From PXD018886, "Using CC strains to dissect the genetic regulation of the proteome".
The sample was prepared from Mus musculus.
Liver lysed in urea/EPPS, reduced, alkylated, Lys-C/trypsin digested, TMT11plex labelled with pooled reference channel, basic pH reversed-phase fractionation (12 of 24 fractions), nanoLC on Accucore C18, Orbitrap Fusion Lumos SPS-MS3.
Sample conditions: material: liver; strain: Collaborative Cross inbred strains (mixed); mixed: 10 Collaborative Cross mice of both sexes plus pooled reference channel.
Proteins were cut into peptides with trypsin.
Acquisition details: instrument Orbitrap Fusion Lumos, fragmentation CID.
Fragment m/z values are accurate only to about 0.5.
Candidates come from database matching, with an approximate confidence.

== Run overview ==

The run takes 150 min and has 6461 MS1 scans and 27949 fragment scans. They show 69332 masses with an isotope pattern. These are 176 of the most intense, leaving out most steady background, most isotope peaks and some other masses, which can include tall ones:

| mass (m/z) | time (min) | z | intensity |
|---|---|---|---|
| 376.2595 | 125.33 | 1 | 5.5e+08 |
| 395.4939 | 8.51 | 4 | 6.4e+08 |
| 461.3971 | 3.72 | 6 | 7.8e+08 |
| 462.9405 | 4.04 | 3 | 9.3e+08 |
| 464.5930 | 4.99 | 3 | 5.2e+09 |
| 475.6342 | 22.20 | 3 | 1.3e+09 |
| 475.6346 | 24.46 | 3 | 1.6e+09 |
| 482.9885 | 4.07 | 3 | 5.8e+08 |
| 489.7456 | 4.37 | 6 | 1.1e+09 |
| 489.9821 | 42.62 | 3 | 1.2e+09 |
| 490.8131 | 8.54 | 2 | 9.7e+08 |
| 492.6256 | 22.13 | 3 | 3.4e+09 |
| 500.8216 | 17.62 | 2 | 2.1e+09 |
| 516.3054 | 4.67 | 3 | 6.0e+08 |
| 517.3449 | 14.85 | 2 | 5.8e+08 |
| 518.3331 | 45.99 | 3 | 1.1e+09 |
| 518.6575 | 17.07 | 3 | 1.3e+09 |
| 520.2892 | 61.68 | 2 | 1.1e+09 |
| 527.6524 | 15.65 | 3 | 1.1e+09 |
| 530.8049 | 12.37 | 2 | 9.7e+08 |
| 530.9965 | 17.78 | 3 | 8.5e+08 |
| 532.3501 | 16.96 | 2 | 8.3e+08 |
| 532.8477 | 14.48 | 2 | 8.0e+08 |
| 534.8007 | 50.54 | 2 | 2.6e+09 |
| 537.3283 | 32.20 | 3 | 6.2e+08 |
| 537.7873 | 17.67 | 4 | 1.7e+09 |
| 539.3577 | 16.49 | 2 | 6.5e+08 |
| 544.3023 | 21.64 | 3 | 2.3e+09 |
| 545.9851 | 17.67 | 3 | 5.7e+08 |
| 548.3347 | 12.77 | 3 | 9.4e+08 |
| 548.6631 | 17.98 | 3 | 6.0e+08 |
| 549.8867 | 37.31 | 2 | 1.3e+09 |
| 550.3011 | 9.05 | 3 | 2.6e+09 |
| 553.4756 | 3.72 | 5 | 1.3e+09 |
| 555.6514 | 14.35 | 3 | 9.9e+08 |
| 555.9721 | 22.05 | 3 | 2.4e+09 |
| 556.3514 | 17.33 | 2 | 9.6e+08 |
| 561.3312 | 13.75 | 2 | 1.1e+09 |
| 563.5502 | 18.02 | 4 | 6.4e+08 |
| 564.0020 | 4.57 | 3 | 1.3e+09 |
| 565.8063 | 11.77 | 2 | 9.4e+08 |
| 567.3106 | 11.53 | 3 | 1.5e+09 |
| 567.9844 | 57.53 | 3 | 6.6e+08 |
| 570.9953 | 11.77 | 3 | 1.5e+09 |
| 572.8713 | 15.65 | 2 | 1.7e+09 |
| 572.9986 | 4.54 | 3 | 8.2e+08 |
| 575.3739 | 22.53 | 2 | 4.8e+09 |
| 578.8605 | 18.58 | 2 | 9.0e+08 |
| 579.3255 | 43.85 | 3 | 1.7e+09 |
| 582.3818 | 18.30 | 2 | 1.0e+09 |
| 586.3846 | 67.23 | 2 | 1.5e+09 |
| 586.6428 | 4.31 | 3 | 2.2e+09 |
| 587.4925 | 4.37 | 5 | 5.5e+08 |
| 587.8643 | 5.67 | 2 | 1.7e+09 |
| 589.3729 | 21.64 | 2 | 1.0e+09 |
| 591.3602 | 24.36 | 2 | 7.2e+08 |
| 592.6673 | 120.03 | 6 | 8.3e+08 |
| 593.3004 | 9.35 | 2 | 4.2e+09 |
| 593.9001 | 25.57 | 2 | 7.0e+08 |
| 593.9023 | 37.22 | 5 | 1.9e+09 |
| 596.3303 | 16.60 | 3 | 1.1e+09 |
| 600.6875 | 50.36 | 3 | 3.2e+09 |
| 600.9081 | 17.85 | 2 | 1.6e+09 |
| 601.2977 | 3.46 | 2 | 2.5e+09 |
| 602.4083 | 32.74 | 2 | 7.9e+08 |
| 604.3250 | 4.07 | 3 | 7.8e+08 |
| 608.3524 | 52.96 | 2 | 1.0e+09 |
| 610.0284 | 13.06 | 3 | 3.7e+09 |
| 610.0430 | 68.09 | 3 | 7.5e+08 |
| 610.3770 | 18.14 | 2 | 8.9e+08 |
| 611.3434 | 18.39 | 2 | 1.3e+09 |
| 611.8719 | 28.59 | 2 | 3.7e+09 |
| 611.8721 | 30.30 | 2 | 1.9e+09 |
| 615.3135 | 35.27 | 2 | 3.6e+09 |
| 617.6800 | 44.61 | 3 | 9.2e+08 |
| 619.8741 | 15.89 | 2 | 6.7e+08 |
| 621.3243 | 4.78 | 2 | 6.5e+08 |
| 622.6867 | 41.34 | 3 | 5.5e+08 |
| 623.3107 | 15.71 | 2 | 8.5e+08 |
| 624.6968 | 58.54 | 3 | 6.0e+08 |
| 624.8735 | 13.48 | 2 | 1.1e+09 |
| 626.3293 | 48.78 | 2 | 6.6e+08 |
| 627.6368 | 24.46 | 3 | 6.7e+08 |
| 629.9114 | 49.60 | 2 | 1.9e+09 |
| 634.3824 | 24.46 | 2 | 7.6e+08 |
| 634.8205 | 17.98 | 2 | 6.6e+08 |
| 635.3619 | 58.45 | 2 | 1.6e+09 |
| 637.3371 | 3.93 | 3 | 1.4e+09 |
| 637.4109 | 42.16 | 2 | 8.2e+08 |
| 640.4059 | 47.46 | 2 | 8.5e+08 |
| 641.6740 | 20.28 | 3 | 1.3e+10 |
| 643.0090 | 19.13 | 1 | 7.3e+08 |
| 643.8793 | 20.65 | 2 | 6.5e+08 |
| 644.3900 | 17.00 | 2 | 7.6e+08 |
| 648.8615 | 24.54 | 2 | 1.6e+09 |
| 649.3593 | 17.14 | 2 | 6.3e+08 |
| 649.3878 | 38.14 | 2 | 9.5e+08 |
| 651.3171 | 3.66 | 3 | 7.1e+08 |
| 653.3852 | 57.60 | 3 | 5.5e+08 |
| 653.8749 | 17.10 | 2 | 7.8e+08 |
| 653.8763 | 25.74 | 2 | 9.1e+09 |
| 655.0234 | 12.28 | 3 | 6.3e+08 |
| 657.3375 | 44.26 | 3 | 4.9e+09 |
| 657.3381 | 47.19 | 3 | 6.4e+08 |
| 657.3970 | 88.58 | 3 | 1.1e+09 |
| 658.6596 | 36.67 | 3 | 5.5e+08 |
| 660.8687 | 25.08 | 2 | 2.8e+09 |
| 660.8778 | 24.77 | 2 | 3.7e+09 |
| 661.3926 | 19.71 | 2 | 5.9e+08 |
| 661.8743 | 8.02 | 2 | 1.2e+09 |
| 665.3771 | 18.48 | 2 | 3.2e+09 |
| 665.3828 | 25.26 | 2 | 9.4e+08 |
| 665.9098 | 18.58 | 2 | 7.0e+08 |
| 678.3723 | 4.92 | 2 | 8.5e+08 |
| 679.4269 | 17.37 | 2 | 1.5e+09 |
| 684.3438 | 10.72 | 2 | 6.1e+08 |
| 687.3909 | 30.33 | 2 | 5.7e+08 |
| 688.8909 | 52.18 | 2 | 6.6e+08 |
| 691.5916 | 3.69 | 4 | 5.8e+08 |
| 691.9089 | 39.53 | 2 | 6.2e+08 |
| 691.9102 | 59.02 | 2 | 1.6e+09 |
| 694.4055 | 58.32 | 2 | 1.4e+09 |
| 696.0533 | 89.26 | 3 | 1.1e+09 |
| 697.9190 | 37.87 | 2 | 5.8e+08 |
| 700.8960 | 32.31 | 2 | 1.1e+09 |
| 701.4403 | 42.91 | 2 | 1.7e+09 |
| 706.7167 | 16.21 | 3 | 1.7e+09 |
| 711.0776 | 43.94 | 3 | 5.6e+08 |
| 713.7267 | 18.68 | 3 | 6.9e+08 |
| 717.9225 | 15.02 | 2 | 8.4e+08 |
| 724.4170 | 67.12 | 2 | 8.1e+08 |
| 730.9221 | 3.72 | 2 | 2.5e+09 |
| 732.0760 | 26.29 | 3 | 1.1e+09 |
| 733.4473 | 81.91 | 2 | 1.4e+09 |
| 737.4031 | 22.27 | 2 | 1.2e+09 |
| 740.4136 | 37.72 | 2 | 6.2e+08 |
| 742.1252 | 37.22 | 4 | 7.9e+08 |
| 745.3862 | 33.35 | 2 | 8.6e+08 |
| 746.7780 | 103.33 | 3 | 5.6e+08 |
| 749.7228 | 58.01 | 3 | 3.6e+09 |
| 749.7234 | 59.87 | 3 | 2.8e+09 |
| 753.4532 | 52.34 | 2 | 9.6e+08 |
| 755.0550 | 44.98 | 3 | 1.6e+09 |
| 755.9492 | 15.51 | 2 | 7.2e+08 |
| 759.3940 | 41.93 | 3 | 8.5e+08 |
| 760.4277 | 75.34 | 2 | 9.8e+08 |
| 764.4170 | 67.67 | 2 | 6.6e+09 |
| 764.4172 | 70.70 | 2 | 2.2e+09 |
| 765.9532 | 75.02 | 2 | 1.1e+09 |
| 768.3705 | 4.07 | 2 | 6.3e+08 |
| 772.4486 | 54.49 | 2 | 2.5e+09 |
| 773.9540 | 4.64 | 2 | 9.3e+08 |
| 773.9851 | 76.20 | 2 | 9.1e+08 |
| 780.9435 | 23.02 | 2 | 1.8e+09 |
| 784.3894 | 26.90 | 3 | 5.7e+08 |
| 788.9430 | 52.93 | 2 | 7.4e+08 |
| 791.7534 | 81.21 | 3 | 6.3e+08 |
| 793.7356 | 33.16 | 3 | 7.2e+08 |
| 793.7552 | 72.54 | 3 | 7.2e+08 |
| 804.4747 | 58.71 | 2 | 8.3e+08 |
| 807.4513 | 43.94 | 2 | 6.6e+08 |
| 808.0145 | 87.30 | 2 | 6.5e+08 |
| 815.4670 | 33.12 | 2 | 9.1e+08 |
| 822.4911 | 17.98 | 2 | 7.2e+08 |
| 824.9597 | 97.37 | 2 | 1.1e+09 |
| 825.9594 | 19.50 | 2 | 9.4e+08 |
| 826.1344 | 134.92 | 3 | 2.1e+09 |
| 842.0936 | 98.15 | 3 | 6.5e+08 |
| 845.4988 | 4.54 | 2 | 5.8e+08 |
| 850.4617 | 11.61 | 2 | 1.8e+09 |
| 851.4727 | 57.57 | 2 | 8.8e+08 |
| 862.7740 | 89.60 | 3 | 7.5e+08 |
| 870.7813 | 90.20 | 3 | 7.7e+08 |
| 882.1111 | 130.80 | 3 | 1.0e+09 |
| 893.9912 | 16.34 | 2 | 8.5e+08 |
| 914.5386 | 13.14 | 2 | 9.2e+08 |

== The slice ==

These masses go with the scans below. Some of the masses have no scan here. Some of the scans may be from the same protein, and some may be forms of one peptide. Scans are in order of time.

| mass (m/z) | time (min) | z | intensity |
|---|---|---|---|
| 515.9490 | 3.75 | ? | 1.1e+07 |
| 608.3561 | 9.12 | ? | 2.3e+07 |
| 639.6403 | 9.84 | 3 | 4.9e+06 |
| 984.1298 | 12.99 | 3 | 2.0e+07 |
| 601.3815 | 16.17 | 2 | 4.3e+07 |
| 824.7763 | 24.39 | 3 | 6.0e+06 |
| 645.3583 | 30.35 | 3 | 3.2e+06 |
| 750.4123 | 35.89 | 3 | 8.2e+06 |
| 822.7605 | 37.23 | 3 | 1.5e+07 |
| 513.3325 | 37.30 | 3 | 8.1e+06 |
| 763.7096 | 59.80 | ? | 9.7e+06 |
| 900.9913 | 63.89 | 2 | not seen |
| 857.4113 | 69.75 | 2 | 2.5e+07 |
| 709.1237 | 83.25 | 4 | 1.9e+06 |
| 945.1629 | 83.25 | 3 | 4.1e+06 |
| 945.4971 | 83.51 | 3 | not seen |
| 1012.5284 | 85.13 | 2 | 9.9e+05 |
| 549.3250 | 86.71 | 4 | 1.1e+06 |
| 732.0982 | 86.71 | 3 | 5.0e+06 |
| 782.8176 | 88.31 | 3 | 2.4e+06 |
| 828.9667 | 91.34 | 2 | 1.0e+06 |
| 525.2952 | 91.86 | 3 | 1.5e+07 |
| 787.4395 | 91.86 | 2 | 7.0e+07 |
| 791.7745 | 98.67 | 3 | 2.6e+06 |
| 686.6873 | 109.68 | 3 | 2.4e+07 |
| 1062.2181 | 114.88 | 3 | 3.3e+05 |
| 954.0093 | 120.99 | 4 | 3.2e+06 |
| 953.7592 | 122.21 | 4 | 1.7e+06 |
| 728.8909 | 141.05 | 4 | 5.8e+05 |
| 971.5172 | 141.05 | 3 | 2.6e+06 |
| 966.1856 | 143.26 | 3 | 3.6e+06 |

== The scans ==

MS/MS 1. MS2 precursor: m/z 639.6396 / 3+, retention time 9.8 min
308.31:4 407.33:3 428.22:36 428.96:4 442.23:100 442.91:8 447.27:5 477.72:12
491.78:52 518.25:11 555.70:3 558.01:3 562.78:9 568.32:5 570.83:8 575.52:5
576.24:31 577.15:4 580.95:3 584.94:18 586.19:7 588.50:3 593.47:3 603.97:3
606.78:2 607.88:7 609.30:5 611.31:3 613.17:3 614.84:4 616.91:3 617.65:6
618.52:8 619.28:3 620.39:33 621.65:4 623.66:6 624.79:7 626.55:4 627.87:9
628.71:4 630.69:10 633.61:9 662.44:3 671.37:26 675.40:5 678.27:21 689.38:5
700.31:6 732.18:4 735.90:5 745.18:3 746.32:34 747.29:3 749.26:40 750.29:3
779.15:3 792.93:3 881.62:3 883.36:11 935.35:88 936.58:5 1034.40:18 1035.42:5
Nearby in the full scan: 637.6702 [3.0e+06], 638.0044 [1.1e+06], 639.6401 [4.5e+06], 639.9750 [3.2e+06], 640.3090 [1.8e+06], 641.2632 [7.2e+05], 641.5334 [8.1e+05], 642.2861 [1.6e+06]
Match: [+229.1629]-AC[+57.0215]DLGHVWAC[+57.0215]ANASR [confident, 99%]
From: Cytochrome c oxidase assembly factor 7 (Coa7, Q921H9)
Peak annotations: 442.23 [b6++], 447.27 [y4], 491.78 [b7++], 518.25 [y5], 576.24 [b3], 577.15 [b3 13C], 584.94 [b8++], 614.84 [y11++], 620.39 [b9++], 633.61 [parent-H2O+++], 671.37 [y12++ or b4-H2O], 678.27 [y6], 689.38 [b4], 700.31 [b10++], 735.90 [b11++], 746.32 [b5], 747.29 [b5 13C], 749.26 [y7], 750.29 [y7 13C], 792.93 [b12++], 883.36 [b6], 935.35 [y8], 1034.40 [y9], 1035.42 [y9 13C]

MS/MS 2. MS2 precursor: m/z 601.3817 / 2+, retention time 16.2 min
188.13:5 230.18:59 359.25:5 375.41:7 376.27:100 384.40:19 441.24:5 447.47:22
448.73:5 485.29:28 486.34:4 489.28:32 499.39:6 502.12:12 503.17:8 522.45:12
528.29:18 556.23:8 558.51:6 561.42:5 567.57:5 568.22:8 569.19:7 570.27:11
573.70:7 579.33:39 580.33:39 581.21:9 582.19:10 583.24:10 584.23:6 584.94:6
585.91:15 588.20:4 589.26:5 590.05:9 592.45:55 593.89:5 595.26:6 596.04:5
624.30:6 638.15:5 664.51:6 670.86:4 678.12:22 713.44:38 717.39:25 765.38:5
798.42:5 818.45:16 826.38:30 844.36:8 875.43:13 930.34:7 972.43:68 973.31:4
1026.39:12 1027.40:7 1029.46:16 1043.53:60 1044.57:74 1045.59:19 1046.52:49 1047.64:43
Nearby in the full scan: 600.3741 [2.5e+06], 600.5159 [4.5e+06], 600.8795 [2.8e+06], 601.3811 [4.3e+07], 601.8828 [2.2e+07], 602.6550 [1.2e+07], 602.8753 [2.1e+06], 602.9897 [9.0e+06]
Match: [+229.1629]-PGTDLLK[+229.1629] [fairly confident, 95%]
From: Sphingosine-1-phosphate lyase 1 (Sgpl1, Q8R0X7)
Peak annotations: 376.27 [y1], 384.40 [b2], 485.29 [b3], 486.34 [b3 13C], 489.28 [y2], 582.19 [b4-H2O], 592.45 [parent-H2O++], 713.44 [b5], 717.39 [y4], 798.42 [a6], 818.45 [y5], 826.38 [b6], 875.43 [y6]

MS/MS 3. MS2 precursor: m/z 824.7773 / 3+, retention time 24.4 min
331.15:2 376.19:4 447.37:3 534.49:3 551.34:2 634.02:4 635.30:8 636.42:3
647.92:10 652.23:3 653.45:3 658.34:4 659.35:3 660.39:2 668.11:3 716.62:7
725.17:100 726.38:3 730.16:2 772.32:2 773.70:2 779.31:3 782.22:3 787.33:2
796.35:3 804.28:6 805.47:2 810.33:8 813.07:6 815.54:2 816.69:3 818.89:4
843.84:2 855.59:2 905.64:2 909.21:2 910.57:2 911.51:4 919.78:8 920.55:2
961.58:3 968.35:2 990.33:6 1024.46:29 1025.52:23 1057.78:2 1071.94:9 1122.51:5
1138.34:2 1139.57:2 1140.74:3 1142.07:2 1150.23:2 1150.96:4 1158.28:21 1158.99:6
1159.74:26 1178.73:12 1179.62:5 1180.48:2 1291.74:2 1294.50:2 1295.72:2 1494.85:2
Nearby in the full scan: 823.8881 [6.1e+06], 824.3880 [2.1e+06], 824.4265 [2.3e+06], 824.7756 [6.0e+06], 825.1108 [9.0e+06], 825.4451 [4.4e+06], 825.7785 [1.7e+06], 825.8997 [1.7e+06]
Match: [+229.1629]-TYGTSGLDNRPLFGETSAK[+229.1629] [confident, 99%]
From: Transmembrane protein 243, mitochondrial (Tmem243, B2RVB9)
Peak annotations: 376.19 [y1], 447.37 [y2], 635.30 [y4], 636.42 [y4 13C], 647.92 [b10++], 652.23 [b4], 668.11 [y10++], 725.17 [y11++], 782.22 [y12++], 796.35 [b6], 804.28 [y6-NH3], 805.47 [y6-NH3 13C], 818.89 [parent-H2O+++], 919.78 [b15++], 1024.46 [b8], 1025.52 [b8 13C], 1071.94 [y18++], 1178.73 [y9], 1179.62 [y9 13C]

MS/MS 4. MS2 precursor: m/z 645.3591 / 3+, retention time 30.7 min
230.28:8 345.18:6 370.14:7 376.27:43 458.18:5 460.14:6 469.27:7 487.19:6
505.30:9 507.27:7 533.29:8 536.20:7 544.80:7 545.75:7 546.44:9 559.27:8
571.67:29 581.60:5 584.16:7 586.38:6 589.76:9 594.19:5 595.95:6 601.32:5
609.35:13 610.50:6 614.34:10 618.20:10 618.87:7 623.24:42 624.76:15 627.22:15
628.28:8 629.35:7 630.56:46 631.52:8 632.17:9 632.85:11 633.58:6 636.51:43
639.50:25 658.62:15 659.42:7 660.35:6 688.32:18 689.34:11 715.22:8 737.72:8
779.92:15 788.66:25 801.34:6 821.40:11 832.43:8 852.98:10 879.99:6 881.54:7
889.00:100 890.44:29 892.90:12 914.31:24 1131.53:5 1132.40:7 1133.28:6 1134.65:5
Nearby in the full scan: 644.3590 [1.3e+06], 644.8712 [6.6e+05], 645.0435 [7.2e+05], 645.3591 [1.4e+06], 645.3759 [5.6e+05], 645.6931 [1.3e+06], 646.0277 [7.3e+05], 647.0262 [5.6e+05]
Match: [+229.1629]-ETVPNVPQEALEK[+229.1629] plus a sodium ion in place of a proton (+21.982 Da), site not determined [fairly confident, 90%]
From: von Willebrand factor A domain-containing protein 8 (Vwa8, Q8CC88)
Peak annotations: 345.18 [y4++], 376.27 [y1], 460.14 [b2], 487.19 [y2-H2O], 505.30 [y2], 533.29 [y7++], 559.27 [b3], 601.32 [y3-NH3], 614.34 [b9-H2O++], 618.20 [y3], 623.24 [b9++], 639.50 [parent-H2O+++], 658.62 [b10++], 688.32 [y10++], 715.22 [b11++], 788.66 [y12++]

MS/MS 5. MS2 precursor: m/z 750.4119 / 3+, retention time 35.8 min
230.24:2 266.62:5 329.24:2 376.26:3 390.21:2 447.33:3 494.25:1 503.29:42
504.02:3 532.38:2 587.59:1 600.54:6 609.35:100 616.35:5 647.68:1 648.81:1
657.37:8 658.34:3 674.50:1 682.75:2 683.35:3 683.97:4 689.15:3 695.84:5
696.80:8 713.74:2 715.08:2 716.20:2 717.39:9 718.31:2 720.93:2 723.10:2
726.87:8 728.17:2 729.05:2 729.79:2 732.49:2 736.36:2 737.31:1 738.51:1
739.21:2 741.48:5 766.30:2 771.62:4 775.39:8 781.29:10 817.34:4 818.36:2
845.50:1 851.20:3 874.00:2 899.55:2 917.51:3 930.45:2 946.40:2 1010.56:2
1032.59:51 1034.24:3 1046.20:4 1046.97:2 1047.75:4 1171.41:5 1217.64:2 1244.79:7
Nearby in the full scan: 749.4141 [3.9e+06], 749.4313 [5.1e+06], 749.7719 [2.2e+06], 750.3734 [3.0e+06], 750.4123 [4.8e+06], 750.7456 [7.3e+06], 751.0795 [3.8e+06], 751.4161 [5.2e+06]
Match: [+229.1629]-C[+57.0215]LLTTVDPDTGISDRK[+229.1629] [confident, 99%]
From: Mitochondrial amidoxime-reducing component 1 (Mtarc1, Q9CW42)
Peak annotations: 376.26 [y1], 390.21 [b1], 503.29 [b2], 532.38 [y2], 609.35 [y9++], 616.35 [b3], 717.39 [b4], 718.31 [b4 13C], 817.34 [y13++], 899.55 [b6-H2O], 917.51 [b6], 1032.59 [b7], 1217.64 [y9], 1244.79 [b9]

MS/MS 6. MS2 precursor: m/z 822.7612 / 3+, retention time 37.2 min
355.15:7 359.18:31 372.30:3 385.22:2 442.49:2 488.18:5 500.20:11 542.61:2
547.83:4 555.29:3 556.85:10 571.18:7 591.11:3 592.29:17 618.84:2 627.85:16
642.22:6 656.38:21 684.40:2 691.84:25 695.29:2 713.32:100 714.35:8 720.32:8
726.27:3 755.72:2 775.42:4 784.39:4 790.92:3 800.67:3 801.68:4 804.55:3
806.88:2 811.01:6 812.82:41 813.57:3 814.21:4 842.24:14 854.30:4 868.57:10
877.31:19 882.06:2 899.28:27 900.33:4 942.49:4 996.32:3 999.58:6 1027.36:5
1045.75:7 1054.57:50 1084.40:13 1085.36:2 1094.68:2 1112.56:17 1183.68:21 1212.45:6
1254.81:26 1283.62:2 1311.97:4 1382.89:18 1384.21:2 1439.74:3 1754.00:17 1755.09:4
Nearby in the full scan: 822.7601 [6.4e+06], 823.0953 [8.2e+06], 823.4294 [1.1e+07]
Match: [+229.1629]-VLLEEEGLAAGAGQGEPQEPSR [confident, 99%]
From: 182 kDa tankyrase-1-binding protein (Tnks1bp1, P58871)
Peak annotations: 359.18 [y3], 442.49 [b2], 488.18 [y4], 500.20 [b7++], 555.29 [b3], 556.85 [b8++], 592.29 [b9++], 627.85 [b10++], 642.22 [y13++], 656.38 [b11++ or a4], 684.40 [b4], 691.84 [b12++], 695.29 [y6-H2O], 713.32 [y6], 714.35 [y6 13C], 720.32 [b13++], 775.42 [b14-H2O++], 784.39 [b14++], 812.82 [b15++], 813.57 [b5], 842.24 [y7], 868.57 [b16-H2O++], 877.31 [b16++], 899.28 [y8], 900.33 [y8 13C], 942.49 [b6], 999.58 [b7], 1027.36 [y9], 1045.75 [b19-H2O++], 1054.57 [b19++], 1084.40 [y10], 1085.36 [y10 13C], 1112.56 [b8], 1183.68 [b9], 1212.45 [y12], 1254.81 [b10], 1283.62 [y13], 1382.89 [b12], 1439.74 [b13], 1754.00 [b16], 1755.09 [b16 13C]

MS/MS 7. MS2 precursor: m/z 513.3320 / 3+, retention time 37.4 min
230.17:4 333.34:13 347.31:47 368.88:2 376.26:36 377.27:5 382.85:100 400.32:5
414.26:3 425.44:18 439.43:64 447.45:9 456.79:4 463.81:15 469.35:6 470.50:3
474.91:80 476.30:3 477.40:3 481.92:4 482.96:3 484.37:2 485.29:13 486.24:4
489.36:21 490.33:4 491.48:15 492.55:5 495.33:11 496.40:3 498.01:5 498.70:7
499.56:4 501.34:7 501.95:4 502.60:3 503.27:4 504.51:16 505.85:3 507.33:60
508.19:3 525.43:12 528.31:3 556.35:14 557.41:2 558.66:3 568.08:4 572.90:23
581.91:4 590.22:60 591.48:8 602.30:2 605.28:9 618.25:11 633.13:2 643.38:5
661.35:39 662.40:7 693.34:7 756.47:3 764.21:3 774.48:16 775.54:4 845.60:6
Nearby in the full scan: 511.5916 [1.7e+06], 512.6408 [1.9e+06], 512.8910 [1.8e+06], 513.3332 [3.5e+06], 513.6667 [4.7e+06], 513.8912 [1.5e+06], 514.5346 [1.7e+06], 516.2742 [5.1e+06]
Match: [+229.1629]-VNIHAIATLK[+229.1629] [confident, 99%]
From: Leucine-rich repeat-containing protein 40 (Lrrc40, Q9CRC8)
Peak annotations: 347.31 [b4++], 376.26 [y1], 377.27 [y1 13C], 382.85 [b5++], 439.43 [b6++], 474.91 [b7++], 489.36 [y2], 490.33 [y2 13C], 507.33 [parent-H2O+++], 525.43 [b8++], 528.31 [a3], 556.35 [b3], 557.41 [b3 13C], 572.90 [b9-H2O++], 581.91 [b9++], 590.22 [y3], 605.28 [y9++], 643.38 [y4-H2O], 661.35 [y4], 662.40 [y4 13C], 693.34 [b4], 774.48 [y5], 775.54 [y5 13C], 845.60 [y6]

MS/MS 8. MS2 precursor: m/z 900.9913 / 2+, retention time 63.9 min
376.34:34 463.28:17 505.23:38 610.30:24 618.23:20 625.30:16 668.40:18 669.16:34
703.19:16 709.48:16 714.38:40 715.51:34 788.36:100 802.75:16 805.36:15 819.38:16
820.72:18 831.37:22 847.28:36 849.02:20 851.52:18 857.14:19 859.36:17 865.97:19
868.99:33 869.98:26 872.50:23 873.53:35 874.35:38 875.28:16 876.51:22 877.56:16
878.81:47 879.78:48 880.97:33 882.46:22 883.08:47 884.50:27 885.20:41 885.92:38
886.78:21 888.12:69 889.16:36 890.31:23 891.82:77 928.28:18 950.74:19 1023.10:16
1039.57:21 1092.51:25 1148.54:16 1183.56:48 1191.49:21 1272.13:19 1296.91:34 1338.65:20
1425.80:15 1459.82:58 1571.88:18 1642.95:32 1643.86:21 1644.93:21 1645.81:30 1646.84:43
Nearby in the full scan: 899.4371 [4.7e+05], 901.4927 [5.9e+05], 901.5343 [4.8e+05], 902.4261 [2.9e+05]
Match: [+229.1629]-SGMIGSGLC[+57.0215]VFSK[+229.1629] [confident, 99%]
From: Sphingomyelin phosphodiesterase 2 (Smpd2, O70572)
Peak annotations: 376.34 [y1], 463.28 [y2], 505.23 [b3], 610.30 [y3], 618.23 [b4], 709.48 [y4], 714.38 [y11++], 819.38 [b7], 851.52 [y5-H2O], 891.82 [parent-H2O++], 1039.57 [y7], 1092.51 [b9], 1183.56 [y9], 1191.49 [b10], 1296.91 [y10], 1338.65 [b11], 1425.80 [b12]

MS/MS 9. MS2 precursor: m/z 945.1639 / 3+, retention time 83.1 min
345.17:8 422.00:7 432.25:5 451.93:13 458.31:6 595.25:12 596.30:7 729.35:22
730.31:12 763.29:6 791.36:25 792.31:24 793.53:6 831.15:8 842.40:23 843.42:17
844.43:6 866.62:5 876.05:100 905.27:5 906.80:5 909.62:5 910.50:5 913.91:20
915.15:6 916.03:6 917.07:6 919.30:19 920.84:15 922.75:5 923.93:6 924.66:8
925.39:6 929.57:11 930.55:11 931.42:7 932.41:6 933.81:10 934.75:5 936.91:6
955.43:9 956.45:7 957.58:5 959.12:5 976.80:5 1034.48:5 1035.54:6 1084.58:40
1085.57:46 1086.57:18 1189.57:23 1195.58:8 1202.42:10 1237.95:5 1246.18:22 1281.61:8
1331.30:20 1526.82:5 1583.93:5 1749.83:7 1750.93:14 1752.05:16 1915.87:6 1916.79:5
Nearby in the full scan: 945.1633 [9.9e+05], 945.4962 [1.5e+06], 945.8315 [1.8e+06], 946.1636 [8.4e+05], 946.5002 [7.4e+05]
Match: [+229.1629]-MAPTVILEPAGGC[+57.0215]LC[+57.0215]DQPVHIAVR [confident, 99%]
From: Acyl-coenzyme A thioesterase 3 (Acot3, Q9QYR7)
Peak annotations: 345.17 [y3], 432.25 [b2], 458.31 [y4], 595.25 [y5], 729.35 [b5], 730.31 [b5 13C], 791.36 [y7], 842.40 [b6], 919.30 [y8], 955.43 [b7], 1034.48 [y9], 1084.58 [b8], 1281.61 [a11], 1526.82 [b13], 1749.83 [y16]

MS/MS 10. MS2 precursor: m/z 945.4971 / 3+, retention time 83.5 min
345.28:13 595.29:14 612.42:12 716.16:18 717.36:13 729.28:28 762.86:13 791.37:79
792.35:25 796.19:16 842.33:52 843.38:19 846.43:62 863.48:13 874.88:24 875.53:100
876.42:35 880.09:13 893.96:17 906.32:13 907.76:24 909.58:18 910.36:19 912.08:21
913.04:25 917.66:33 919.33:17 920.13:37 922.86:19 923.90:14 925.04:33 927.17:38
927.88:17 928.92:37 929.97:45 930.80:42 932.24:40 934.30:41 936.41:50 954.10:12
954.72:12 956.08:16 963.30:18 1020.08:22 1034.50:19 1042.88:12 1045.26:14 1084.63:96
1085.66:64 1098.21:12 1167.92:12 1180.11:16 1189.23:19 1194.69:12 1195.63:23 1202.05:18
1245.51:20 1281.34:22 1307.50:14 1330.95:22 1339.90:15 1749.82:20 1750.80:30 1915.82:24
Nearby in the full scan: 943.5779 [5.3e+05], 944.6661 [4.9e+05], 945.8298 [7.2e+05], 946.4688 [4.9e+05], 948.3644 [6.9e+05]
Match: [+229.1629]-MAPTVILEPAGGC[+57.0215]LC[+57.0215]DQPVHIAVR at M+1 [confident, 99%]
From: Acyl-coenzyme A thioesterase 3 (Acot3, Q9QYR7)
Peak annotations: 345.28 [y3], 595.29 [y5], 729.28 [b5], 762.86 [y13++], 791.37 [y7], 792.35 [y7 13C], 842.33 [b6], 843.38 [b6 13C], 875.53 [y16++], 919.33 [y8], 1034.50 [y9], 1084.63 [b8], 1085.66 [b8 13C], 1194.69 [y10], 1202.05 [y22++], 1245.51 [b21++], 1307.50 [y11], 1749.82 [y16]

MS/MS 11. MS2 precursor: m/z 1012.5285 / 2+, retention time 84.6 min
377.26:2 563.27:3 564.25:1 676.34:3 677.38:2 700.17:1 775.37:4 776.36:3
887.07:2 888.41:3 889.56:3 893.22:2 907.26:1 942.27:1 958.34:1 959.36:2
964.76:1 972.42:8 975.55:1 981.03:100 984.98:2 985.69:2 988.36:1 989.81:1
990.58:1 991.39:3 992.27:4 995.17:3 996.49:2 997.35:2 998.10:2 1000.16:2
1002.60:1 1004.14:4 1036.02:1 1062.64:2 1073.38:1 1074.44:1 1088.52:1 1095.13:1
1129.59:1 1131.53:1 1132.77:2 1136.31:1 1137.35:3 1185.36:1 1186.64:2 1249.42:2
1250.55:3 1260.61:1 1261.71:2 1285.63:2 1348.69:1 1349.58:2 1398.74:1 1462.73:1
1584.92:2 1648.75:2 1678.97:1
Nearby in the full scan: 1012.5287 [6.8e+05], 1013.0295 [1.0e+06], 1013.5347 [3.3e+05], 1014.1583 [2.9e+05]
Match: [+229.1629]-FWLVINEEGNM[+15.9949]VTAR [fairly confident, 90%]
From: Mitochondrial amidoxime-reducing component 1 (Mtarc1, Q9CW42)
Peak annotations: 377.26 [b1], 563.27 [b2], 564.25 [b2 13C], 676.34 [b3], 775.37 [b4], 776.36 [b4 13C], 888.41 [b5], 985.69 [b6-NH3]

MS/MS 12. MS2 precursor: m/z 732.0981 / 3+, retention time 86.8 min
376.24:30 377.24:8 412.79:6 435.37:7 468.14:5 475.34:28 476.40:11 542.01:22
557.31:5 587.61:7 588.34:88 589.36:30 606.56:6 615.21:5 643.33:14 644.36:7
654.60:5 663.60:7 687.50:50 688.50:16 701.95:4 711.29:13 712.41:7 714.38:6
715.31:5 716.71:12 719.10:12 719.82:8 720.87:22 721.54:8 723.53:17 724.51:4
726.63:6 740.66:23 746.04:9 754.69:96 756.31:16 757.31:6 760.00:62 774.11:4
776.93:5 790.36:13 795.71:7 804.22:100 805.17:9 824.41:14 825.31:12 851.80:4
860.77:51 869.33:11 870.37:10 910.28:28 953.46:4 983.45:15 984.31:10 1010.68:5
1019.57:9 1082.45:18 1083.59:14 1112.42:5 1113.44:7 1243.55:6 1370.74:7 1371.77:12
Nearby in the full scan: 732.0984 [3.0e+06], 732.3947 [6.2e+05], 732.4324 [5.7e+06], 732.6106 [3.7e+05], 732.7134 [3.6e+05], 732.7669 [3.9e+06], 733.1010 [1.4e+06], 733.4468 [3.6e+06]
Match: [+229.1629]-GLNELLNVC[+57.0215]QHVLVK[+229.1629] [confident, 99%]
From: DNA-directed RNA polymerases I and III subunit RPAC2 (Polr1d, P97304)
Peak annotations: 376.24 [y1], 377.24 [y1 13C], 412.79 [y5++], 475.34 [y2], 476.40 [y2 13C], 542.01 [b8++], 588.34 [y3], 589.36 [y3 13C], 606.56 [y8++], 643.33 [b4], 644.36 [b4 13C], 663.60 [y9++], 687.50 [y4], 688.50 [y4 13C], 719.82 [y10++], 754.69 [b11++], 756.31 [b5], 757.31 [b5 13C], 804.22 [b12++], 824.41 [y5], 860.77 [b13++], 869.33 [b6], 910.28 [b14++], 983.45 [b7], 984.31 [b7 13C], 1082.45 [b8], 1083.59 [b8 13C], 1112.42 [y7], 1370.74 [b10]

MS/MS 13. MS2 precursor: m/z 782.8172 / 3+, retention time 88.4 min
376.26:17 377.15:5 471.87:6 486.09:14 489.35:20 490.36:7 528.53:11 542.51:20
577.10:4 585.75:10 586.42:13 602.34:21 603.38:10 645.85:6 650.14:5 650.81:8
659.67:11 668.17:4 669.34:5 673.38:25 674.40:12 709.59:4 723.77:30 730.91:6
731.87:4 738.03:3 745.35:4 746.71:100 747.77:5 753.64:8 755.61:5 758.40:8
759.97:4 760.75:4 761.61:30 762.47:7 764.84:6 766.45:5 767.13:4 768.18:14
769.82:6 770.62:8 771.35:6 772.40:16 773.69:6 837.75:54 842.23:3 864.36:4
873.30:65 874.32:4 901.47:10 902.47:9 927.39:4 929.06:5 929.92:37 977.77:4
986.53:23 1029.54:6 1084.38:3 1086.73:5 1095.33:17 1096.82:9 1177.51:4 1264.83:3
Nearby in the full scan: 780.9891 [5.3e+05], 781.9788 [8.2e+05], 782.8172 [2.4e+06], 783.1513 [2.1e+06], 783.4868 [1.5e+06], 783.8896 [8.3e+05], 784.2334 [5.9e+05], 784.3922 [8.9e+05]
Match: [+229.1629]-K[+229.1629]GPQTLSFQDIALLK[+229.1629] [confident, 99%]
From: ATP-dependent RNA helicase DHX29 (Dhx29, Q6PGC1)
Peak annotations: 376.26 [y1], 377.15 [y1 13C], 489.35 [y2], 490.36 [y2 13C], 542.51 [b6++], 585.75 [b7++], 602.34 [y3], 603.38 [y3 13C], 659.67 [b8++], 673.38 [y4], 674.40 [y4 13C], 723.77 [b9++], 772.40 [b10-NH3++ or b10-H2O++], 837.75 [b11++], 873.30 [b12++], 901.47 [y6], 929.92 [b13++], 986.53 [b14++], 1029.54 [y7]

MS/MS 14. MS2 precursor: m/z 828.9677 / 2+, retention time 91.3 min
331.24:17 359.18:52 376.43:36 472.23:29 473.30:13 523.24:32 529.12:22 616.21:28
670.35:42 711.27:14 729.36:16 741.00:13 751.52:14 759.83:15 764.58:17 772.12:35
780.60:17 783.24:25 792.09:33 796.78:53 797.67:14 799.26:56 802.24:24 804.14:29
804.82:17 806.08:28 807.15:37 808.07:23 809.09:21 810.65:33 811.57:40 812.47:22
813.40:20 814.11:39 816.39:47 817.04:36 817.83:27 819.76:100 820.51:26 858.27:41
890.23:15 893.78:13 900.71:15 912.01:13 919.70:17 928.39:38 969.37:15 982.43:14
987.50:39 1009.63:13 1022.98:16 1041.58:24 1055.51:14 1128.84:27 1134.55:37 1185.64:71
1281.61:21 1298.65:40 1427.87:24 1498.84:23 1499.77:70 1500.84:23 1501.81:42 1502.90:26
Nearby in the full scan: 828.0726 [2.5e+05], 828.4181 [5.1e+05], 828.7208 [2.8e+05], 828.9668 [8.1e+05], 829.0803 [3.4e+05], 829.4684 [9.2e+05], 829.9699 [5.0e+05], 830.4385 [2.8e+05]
Match: [+229.1629]-EIGSLEEFFK[+229.1629] [confident, 99%]
From: Phosphatidylinositol 3-kinase C2 domain-containing subunit gamma (Pik3c2g, O70167)
Peak annotations: 331.24 [a1], 359.18 [b1], 472.23 [b2], 523.24 [y2], 529.12 [b3], 616.21 [b4], 670.35 [y3], 711.27 [b5-H2O], 729.36 [b5], 799.26 [y4], 819.76 [parent-H2O++], 858.27 [b6], 928.39 [y5], 969.37 [b7-H2O], 987.50 [b7], 1041.58 [y6], 1134.55 [b8], 1185.64 [y8], 1281.61 [b9], 1298.65 [y9]

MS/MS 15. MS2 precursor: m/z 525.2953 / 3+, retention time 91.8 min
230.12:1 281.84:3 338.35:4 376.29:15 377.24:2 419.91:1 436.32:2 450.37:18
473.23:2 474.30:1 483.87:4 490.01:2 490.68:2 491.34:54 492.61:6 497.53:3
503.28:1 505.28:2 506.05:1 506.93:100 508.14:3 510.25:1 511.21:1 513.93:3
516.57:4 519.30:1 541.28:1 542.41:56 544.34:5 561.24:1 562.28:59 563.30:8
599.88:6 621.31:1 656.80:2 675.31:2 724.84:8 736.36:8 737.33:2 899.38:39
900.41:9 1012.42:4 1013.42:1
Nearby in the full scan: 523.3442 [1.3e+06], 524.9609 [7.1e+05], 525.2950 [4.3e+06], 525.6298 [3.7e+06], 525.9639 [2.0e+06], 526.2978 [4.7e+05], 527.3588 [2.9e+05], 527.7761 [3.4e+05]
Match: [+229.1629]-MLFDYLADK[+229.1629] [confident, 99%]
From: Eukaryotic translation initiation factor 3 subunit E (Eif3e, P60229)
Peak annotations: 281.84 [y3++], 338.35 [y4++], 376.29 [y1], 377.24 [y1 13C], 450.37 [b5++], 473.23 [y2-H2O], 491.34 [y2], 506.93 [b6++], 542.41 [b7++], 544.34 [y3-H2O], 562.28 [y3], 563.30 [y3 13C], 599.88 [b8++], 675.31 [y4], 736.36 [b4], 737.33 [b4 13C], 899.38 [b5], 900.41 [b5 13C], 1012.42 [b6], 1013.42 [b6 13C]

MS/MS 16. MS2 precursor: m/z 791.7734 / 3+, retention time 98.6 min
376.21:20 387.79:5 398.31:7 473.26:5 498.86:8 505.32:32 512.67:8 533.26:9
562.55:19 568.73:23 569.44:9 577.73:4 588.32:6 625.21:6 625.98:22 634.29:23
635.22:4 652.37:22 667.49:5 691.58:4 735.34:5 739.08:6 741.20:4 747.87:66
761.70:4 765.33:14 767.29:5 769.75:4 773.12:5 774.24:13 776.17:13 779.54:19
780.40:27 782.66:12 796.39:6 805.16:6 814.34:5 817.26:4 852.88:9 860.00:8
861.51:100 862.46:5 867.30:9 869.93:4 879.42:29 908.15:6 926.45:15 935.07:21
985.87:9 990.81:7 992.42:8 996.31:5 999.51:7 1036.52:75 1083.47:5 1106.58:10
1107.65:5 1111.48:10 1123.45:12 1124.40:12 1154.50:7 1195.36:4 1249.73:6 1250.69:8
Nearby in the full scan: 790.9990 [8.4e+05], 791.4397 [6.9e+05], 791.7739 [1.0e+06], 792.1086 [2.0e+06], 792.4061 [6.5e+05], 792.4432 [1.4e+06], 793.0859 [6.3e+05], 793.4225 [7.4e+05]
Match: [+229.1629]-PAPATEAESALNLNLFEK[+229.1629] [confident, 99%]
From: ATP-dependent RNA helicase DHX29 (Dhx29, Q6PGC1)
Peak annotations: 376.21 [y1], 398.31 [b2], 498.86 [b8++], 505.32 [y2], 533.26 [b9-H2O++], 568.73 [b10-H2O++], 577.73 [b10++], 634.29 [b11++ or y3-H2O], 652.37 [y3], 667.49 [b5], 747.87 [b13++], 765.33 [y4], 780.40 [y12-H2O++], 796.39 [b6], 861.51 [b15++], 867.30 [b7], 879.42 [y5], 935.07 [b16++], 992.42 [y6], 996.31 [b8], 999.51 [b17++], 1083.47 [b9], 1106.58 [y7], 1107.65 [y7 13C], 1154.50 [b10]

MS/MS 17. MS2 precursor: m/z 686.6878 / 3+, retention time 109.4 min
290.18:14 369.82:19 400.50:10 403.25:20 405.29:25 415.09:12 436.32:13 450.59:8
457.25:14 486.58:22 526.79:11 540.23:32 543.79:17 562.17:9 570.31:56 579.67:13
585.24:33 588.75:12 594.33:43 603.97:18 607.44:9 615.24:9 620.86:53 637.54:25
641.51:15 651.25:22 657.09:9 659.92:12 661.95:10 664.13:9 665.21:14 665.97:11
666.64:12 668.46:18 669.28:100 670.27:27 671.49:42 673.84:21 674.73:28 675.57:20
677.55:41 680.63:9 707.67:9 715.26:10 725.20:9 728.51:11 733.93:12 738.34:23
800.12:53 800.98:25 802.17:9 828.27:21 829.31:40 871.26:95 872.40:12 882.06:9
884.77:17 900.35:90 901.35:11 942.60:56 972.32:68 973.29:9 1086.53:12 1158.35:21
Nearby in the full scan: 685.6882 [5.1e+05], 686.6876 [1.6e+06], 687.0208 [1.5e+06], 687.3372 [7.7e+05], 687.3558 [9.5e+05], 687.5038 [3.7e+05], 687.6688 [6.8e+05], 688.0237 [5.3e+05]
Match: no confident match

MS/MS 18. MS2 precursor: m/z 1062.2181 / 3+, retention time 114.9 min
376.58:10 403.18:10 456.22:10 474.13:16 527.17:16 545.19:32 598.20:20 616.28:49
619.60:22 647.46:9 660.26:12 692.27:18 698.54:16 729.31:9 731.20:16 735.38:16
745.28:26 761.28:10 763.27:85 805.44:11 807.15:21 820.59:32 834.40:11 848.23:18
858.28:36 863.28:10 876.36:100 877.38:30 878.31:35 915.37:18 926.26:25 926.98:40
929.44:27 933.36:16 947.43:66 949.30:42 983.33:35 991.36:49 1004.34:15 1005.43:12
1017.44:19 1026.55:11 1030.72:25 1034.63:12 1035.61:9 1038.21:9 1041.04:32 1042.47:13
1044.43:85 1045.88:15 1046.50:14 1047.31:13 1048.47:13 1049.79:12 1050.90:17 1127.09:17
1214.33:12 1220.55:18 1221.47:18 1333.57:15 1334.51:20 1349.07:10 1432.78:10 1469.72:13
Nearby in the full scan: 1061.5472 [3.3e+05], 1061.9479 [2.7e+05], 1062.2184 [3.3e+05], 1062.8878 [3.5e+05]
Match: TK[+229.1629]DQVAYSDASPFLVLSEASLEDLNSR [leaning, 80%]
From: Mitochondrial amidoxime-reducing component 1 (Mtarc1, Q9CW42), if the peptide is right
Peak annotations: 619.60 [b9++], 698.54 [b11++], 820.59 [b13++], 915.37 [y8-H2O], 926.98 [b15++], 933.36 [y8], 983.33 [b16++], 1004.34 [y9], 1005.43 [y9 13C], 1017.44 [b7-H2O or b17-H2O++], 1026.55 [b17++], 1220.55 [y11], 1333.57 [y12], 1349.07 [b23++], 1432.78 [y13]

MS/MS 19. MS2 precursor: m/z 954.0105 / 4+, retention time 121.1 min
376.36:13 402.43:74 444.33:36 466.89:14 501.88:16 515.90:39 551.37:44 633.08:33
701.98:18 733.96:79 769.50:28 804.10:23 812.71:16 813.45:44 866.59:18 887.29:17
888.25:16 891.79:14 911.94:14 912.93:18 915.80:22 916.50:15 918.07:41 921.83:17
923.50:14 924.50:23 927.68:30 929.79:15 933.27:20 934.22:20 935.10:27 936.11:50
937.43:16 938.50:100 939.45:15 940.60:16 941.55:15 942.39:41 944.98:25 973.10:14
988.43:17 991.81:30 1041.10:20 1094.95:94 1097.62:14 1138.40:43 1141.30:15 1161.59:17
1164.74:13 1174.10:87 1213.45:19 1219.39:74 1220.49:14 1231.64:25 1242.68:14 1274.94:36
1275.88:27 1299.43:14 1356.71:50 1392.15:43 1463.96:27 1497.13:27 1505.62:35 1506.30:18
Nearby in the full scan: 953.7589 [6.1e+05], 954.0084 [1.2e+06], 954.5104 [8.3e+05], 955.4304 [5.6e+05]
Match: [+229.1629]-TK[+229.1629]DQVAYSDASPFLVLSEASLEDLNSRLER at M+1 [fairly confident, 90%]; alternatively [+229.1629]-TK[+229.1629]DQVAYSDASPFLVLSEASLEDLN[+0.9840]SRLER [doubtful, 5%]
From: Mitochondrial amidoxime-reducing component 1 (Mtarc1, Q9CW42)
Peak annotations (best match): 402.43 [b3++], 444.33 [y7++], 501.88 [y8++], 515.90 [b5++], 551.37 [b6++], 633.08 [b7++], 701.98 [y12++], 733.96 [b9++], 769.50 [b10++], 866.59 [y15++], 887.29 [y7], 915.80 [y16++], 935.10 [b13++], 991.81 [b14++], 1041.10 [b15++], 1094.95 [y19++], 1097.62 [b16++], 1138.40 [y20++], 1141.30 [b17++], 1161.59 [y29+++], 1174.10 [y21++], 1213.45 [b29+++], 1274.94 [y23++], 1392.15 [y25++], 1505.62 [y27++]

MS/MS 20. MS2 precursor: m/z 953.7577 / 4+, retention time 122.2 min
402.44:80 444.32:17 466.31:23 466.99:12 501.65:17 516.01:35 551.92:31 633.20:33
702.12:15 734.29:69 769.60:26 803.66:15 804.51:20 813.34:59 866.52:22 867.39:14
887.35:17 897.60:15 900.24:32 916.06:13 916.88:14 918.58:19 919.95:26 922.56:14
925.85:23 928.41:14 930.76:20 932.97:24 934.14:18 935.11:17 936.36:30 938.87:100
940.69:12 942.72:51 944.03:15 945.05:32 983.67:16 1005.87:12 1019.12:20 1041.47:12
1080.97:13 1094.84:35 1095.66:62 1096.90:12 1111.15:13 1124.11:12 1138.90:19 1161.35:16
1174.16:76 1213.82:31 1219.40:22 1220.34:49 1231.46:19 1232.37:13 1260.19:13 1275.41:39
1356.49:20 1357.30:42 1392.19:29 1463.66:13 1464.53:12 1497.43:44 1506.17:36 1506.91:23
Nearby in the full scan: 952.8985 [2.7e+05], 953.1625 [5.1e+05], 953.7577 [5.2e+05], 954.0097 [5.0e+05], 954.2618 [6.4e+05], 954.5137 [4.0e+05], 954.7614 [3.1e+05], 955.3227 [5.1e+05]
Match: [+229.1629]-TK[+229.1629]DQVAYSDASPFLVLSEASLEDLNSRLER [confident, 99%]
From: Mitochondrial amidoxime-reducing component 1 (Mtarc1, Q9CW42)
Peak annotations: 402.44 [b3++], 444.32 [y7++], 466.31 [b4++], 516.01 [b5++], 633.20 [b7++], 702.12 [y12++], 734.29 [b9++], 769.60 [b10++], 803.66 [b3], 813.34 [b11++], 866.52 [y15++], 887.35 [y7], 916.06 [y16++], 928.41 [y25+++], 1041.47 [b15++], 1094.84 [y19++], 1161.35 [y29+++], 1231.46 [y22++], 1356.49 [y24++], 1392.19 [y25++], 1463.66 [b23++]

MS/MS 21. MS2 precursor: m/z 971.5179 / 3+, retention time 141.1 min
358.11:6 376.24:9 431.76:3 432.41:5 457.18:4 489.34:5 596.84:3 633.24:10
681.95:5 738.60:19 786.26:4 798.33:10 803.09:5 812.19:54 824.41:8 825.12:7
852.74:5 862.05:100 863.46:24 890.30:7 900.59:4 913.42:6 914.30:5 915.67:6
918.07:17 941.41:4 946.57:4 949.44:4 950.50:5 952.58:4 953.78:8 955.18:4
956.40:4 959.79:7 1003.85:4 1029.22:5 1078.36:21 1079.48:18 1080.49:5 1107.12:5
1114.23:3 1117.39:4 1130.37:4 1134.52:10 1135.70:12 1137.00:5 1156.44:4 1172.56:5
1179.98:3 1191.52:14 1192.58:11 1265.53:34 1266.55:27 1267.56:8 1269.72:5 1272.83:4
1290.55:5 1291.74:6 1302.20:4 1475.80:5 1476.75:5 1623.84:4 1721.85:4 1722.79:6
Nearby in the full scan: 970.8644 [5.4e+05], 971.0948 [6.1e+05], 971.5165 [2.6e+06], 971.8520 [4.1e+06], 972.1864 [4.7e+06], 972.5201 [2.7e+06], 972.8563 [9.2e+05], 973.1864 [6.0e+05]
Match: [+229.1629]-TWGLFDGQMPLFVITDPEM[+15.9949]IK[+229.1629] [confident, 99%]
From: Cytochrome P450 3A41 (Cyp3a41a, Q9JMA7)
Peak annotations: 358.11 [y1-H2O], 376.24 [y1], 431.76 [y5++], 633.24 [b9++], 681.95 [b10++], 738.60 [b11++], 812.19 [b12++], 824.41 [y12++], 918.07 [b14++], 949.44 [b6], 953.78 [y14++], 1078.36 [y7], 1079.48 [y7 13C], 1117.39 [b8-NH3], 1134.52 [b8], 1191.52 [y8], 1192.58 [y8 13C], 1265.53 [b9], 1266.55 [b9 13C], 1290.55 [y9], 1291.74 [y20++], 1475.80 [b11], 1476.75 [b11 13C], 1721.85 [b13]

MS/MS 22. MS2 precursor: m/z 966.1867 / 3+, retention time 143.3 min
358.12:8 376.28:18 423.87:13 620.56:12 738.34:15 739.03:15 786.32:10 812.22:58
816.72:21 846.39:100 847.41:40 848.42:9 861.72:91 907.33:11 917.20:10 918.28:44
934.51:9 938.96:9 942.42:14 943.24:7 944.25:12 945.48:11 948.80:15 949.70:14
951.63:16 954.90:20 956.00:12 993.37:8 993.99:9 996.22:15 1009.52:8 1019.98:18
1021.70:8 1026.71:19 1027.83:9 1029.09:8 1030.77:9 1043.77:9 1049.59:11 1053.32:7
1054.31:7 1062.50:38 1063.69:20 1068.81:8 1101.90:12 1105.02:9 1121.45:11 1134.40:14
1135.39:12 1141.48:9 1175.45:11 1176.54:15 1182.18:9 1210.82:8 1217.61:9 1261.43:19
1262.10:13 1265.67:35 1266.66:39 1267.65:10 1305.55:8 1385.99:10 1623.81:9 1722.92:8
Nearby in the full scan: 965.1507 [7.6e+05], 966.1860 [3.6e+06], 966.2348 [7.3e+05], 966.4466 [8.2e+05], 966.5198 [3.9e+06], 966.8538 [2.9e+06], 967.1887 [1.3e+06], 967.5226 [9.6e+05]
Against scan 21, this peptide measures about 15.99 Da lighter. Recurring here: that scan's b8, b9, b11++, b12++, b14++ and y1. Shifted by that mass, divided by the ion's charge: that scan's y5++ to 423.87, y7 to 1062.50, y8 to 1175.45, y12++ to 816.72.
Match: [+229.1629]-TWGLFDGQMPLFVITDPEMIK[+229.1629] [fairly confident, 90%]
From: Cytochrome P450 3A41 (Cyp3a41a, Q9JMA7)
Peak annotations: 376.28 [y1], 423.87 [y5++], 620.56 [y3], 738.34 [b11++], 812.22 [b12++], 816.72 [y12++], 846.39 [y5], 847.41 [y5 13C], 861.72 [b13++], 918.28 [b14++], 1062.50 [y7], 1063.69 [y7 13C], 1134.40 [b8], 1135.39 [b8 13C], 1175.45 [y8], 1261.43 [b20++], 1265.67 [b9]

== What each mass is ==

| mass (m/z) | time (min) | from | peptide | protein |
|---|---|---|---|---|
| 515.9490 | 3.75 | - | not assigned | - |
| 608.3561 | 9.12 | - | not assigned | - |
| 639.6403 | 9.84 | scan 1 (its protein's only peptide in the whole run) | [+229.1629]-AC[+57.0215]DLGHVWAC[+57.0215]ANASR | Coa7 (rests on one peptide) |
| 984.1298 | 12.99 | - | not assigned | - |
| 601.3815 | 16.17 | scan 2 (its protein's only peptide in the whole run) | [+229.1629]-PGTDLLK[+229.1629] | Sgpl1 (rests on one peptide) |
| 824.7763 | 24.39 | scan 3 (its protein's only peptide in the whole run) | [+229.1629]-TYGTSGLDNRPLFGETSAK[+229.1629] | Tmem243 (rests on one peptide) |
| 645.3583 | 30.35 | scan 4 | [+229.1629]-ETVPNVPQEALEK[+229.1629] with a sodium ion in place of a proton (+21.982 Da) (unlocalised) | Vwa8 |
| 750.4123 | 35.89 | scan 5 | [+229.1629]-C[+57.0215]LLTTVDPDTGISDRK[+229.1629] | Mtarc1 |
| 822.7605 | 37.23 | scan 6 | [+229.1629]-VLLEEEGLAAGAGQGEPQEPSR | Tnks1bp1 |
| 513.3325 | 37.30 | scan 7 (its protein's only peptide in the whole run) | [+229.1629]-VNIHAIATLK[+229.1629] | Lrrc40 (rests on one peptide) |
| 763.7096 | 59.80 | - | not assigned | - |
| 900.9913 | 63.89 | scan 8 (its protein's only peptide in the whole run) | [+229.1629]-SGMIGSGLC[+57.0215]VFSK[+229.1629] | Smpd2 (rests on one peptide) |
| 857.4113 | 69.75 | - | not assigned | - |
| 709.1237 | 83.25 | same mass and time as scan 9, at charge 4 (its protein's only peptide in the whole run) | [+229.1629]-MAPTVILEPAGGC[+57.0215]LC[+57.0215]DQPVHIAVR | Acot3 (rests on one peptide) |
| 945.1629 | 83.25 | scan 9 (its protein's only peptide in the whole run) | [+229.1629]-MAPTVILEPAGGC[+57.0215]LC[+57.0215]DQPVHIAVR | Acot3 (rests on one peptide) |
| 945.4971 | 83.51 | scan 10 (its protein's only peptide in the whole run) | [+229.1629]-MAPTVILEPAGGC[+57.0215]LC[+57.0215]DQPVHIAVR at M+1 | Acot3 (rests on one peptide) |
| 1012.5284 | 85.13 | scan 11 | [+229.1629]-FWLVINEEGNM[+15.9949]VTAR | Mtarc1 |
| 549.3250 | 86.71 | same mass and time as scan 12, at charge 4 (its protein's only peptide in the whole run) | [+229.1629]-GLNELLNVC[+57.0215]QHVLVK[+229.1629] | Polr1d (rests on one peptide) |
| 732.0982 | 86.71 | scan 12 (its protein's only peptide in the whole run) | [+229.1629]-GLNELLNVC[+57.0215]QHVLVK[+229.1629] | Polr1d (rests on one peptide) |
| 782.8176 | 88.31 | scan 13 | [+229.1629]-K[+229.1629]GPQTLSFQDIALLK[+229.1629] | Dhx29 |
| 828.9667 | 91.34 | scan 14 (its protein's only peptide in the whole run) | [+229.1629]-EIGSLEEFFK[+229.1629] | Pik3c2g (rests on one peptide) |
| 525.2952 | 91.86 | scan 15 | [+229.1629]-MLFDYLADK[+229.1629] | Eif3e |
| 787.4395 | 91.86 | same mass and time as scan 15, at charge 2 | [+229.1629]-MLFDYLADK[+229.1629] | Eif3e |
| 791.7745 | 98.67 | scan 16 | [+229.1629]-PAPATEAESALNLNLFEK[+229.1629] | Dhx29 |
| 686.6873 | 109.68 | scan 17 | not assigned | - |
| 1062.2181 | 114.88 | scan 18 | TK[+229.1629]DQVAYSDASPFLVLSEASLEDLNSR (uncertain) | Mtarc1, if the peptide is right |
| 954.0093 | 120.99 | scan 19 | [+229.1629]-TK[+229.1629]DQVAYSDASPFLVLSEASLEDLNSRLER at M+1 | Mtarc1 |
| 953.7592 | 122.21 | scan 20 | [+229.1629]-TK[+229.1629]DQVAYSDASPFLVLSEASLEDLNSRLER | Mtarc1 |
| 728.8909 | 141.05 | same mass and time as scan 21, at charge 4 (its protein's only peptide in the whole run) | [+229.1629]-TWGLFDGQMPLFVITDPEM[+15.9949]IK[+229.1629] | Cyp3a41a (rests on one peptide) |
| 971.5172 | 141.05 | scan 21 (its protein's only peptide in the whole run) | [+229.1629]-TWGLFDGQMPLFVITDPEM[+15.9949]IK[+229.1629] | Cyp3a41a (rests on one peptide) |
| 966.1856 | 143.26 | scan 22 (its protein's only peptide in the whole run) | [+229.1629]-TWGLFDGQMPLFVITDPEMIK[+229.1629] | Cyp3a41a (rests on one peptide) |

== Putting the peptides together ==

- Scans 5, 11, 19 and 20: 3 peptides of Mitochondrial amidoxime-reducing component 1 (Mtarc1, Q9CW42). These scans cover residues 96-110, 204-233 and 276-291 of its 340 residues. Scan 18 may belong here too.
- Scans 13 and 16: 2 peptides of ATP-dependent RNA helicase DHX29 (Dhx29, Q6PGC1). These scans cover residues 327-344 and 1199-1213 of its 1365 residues.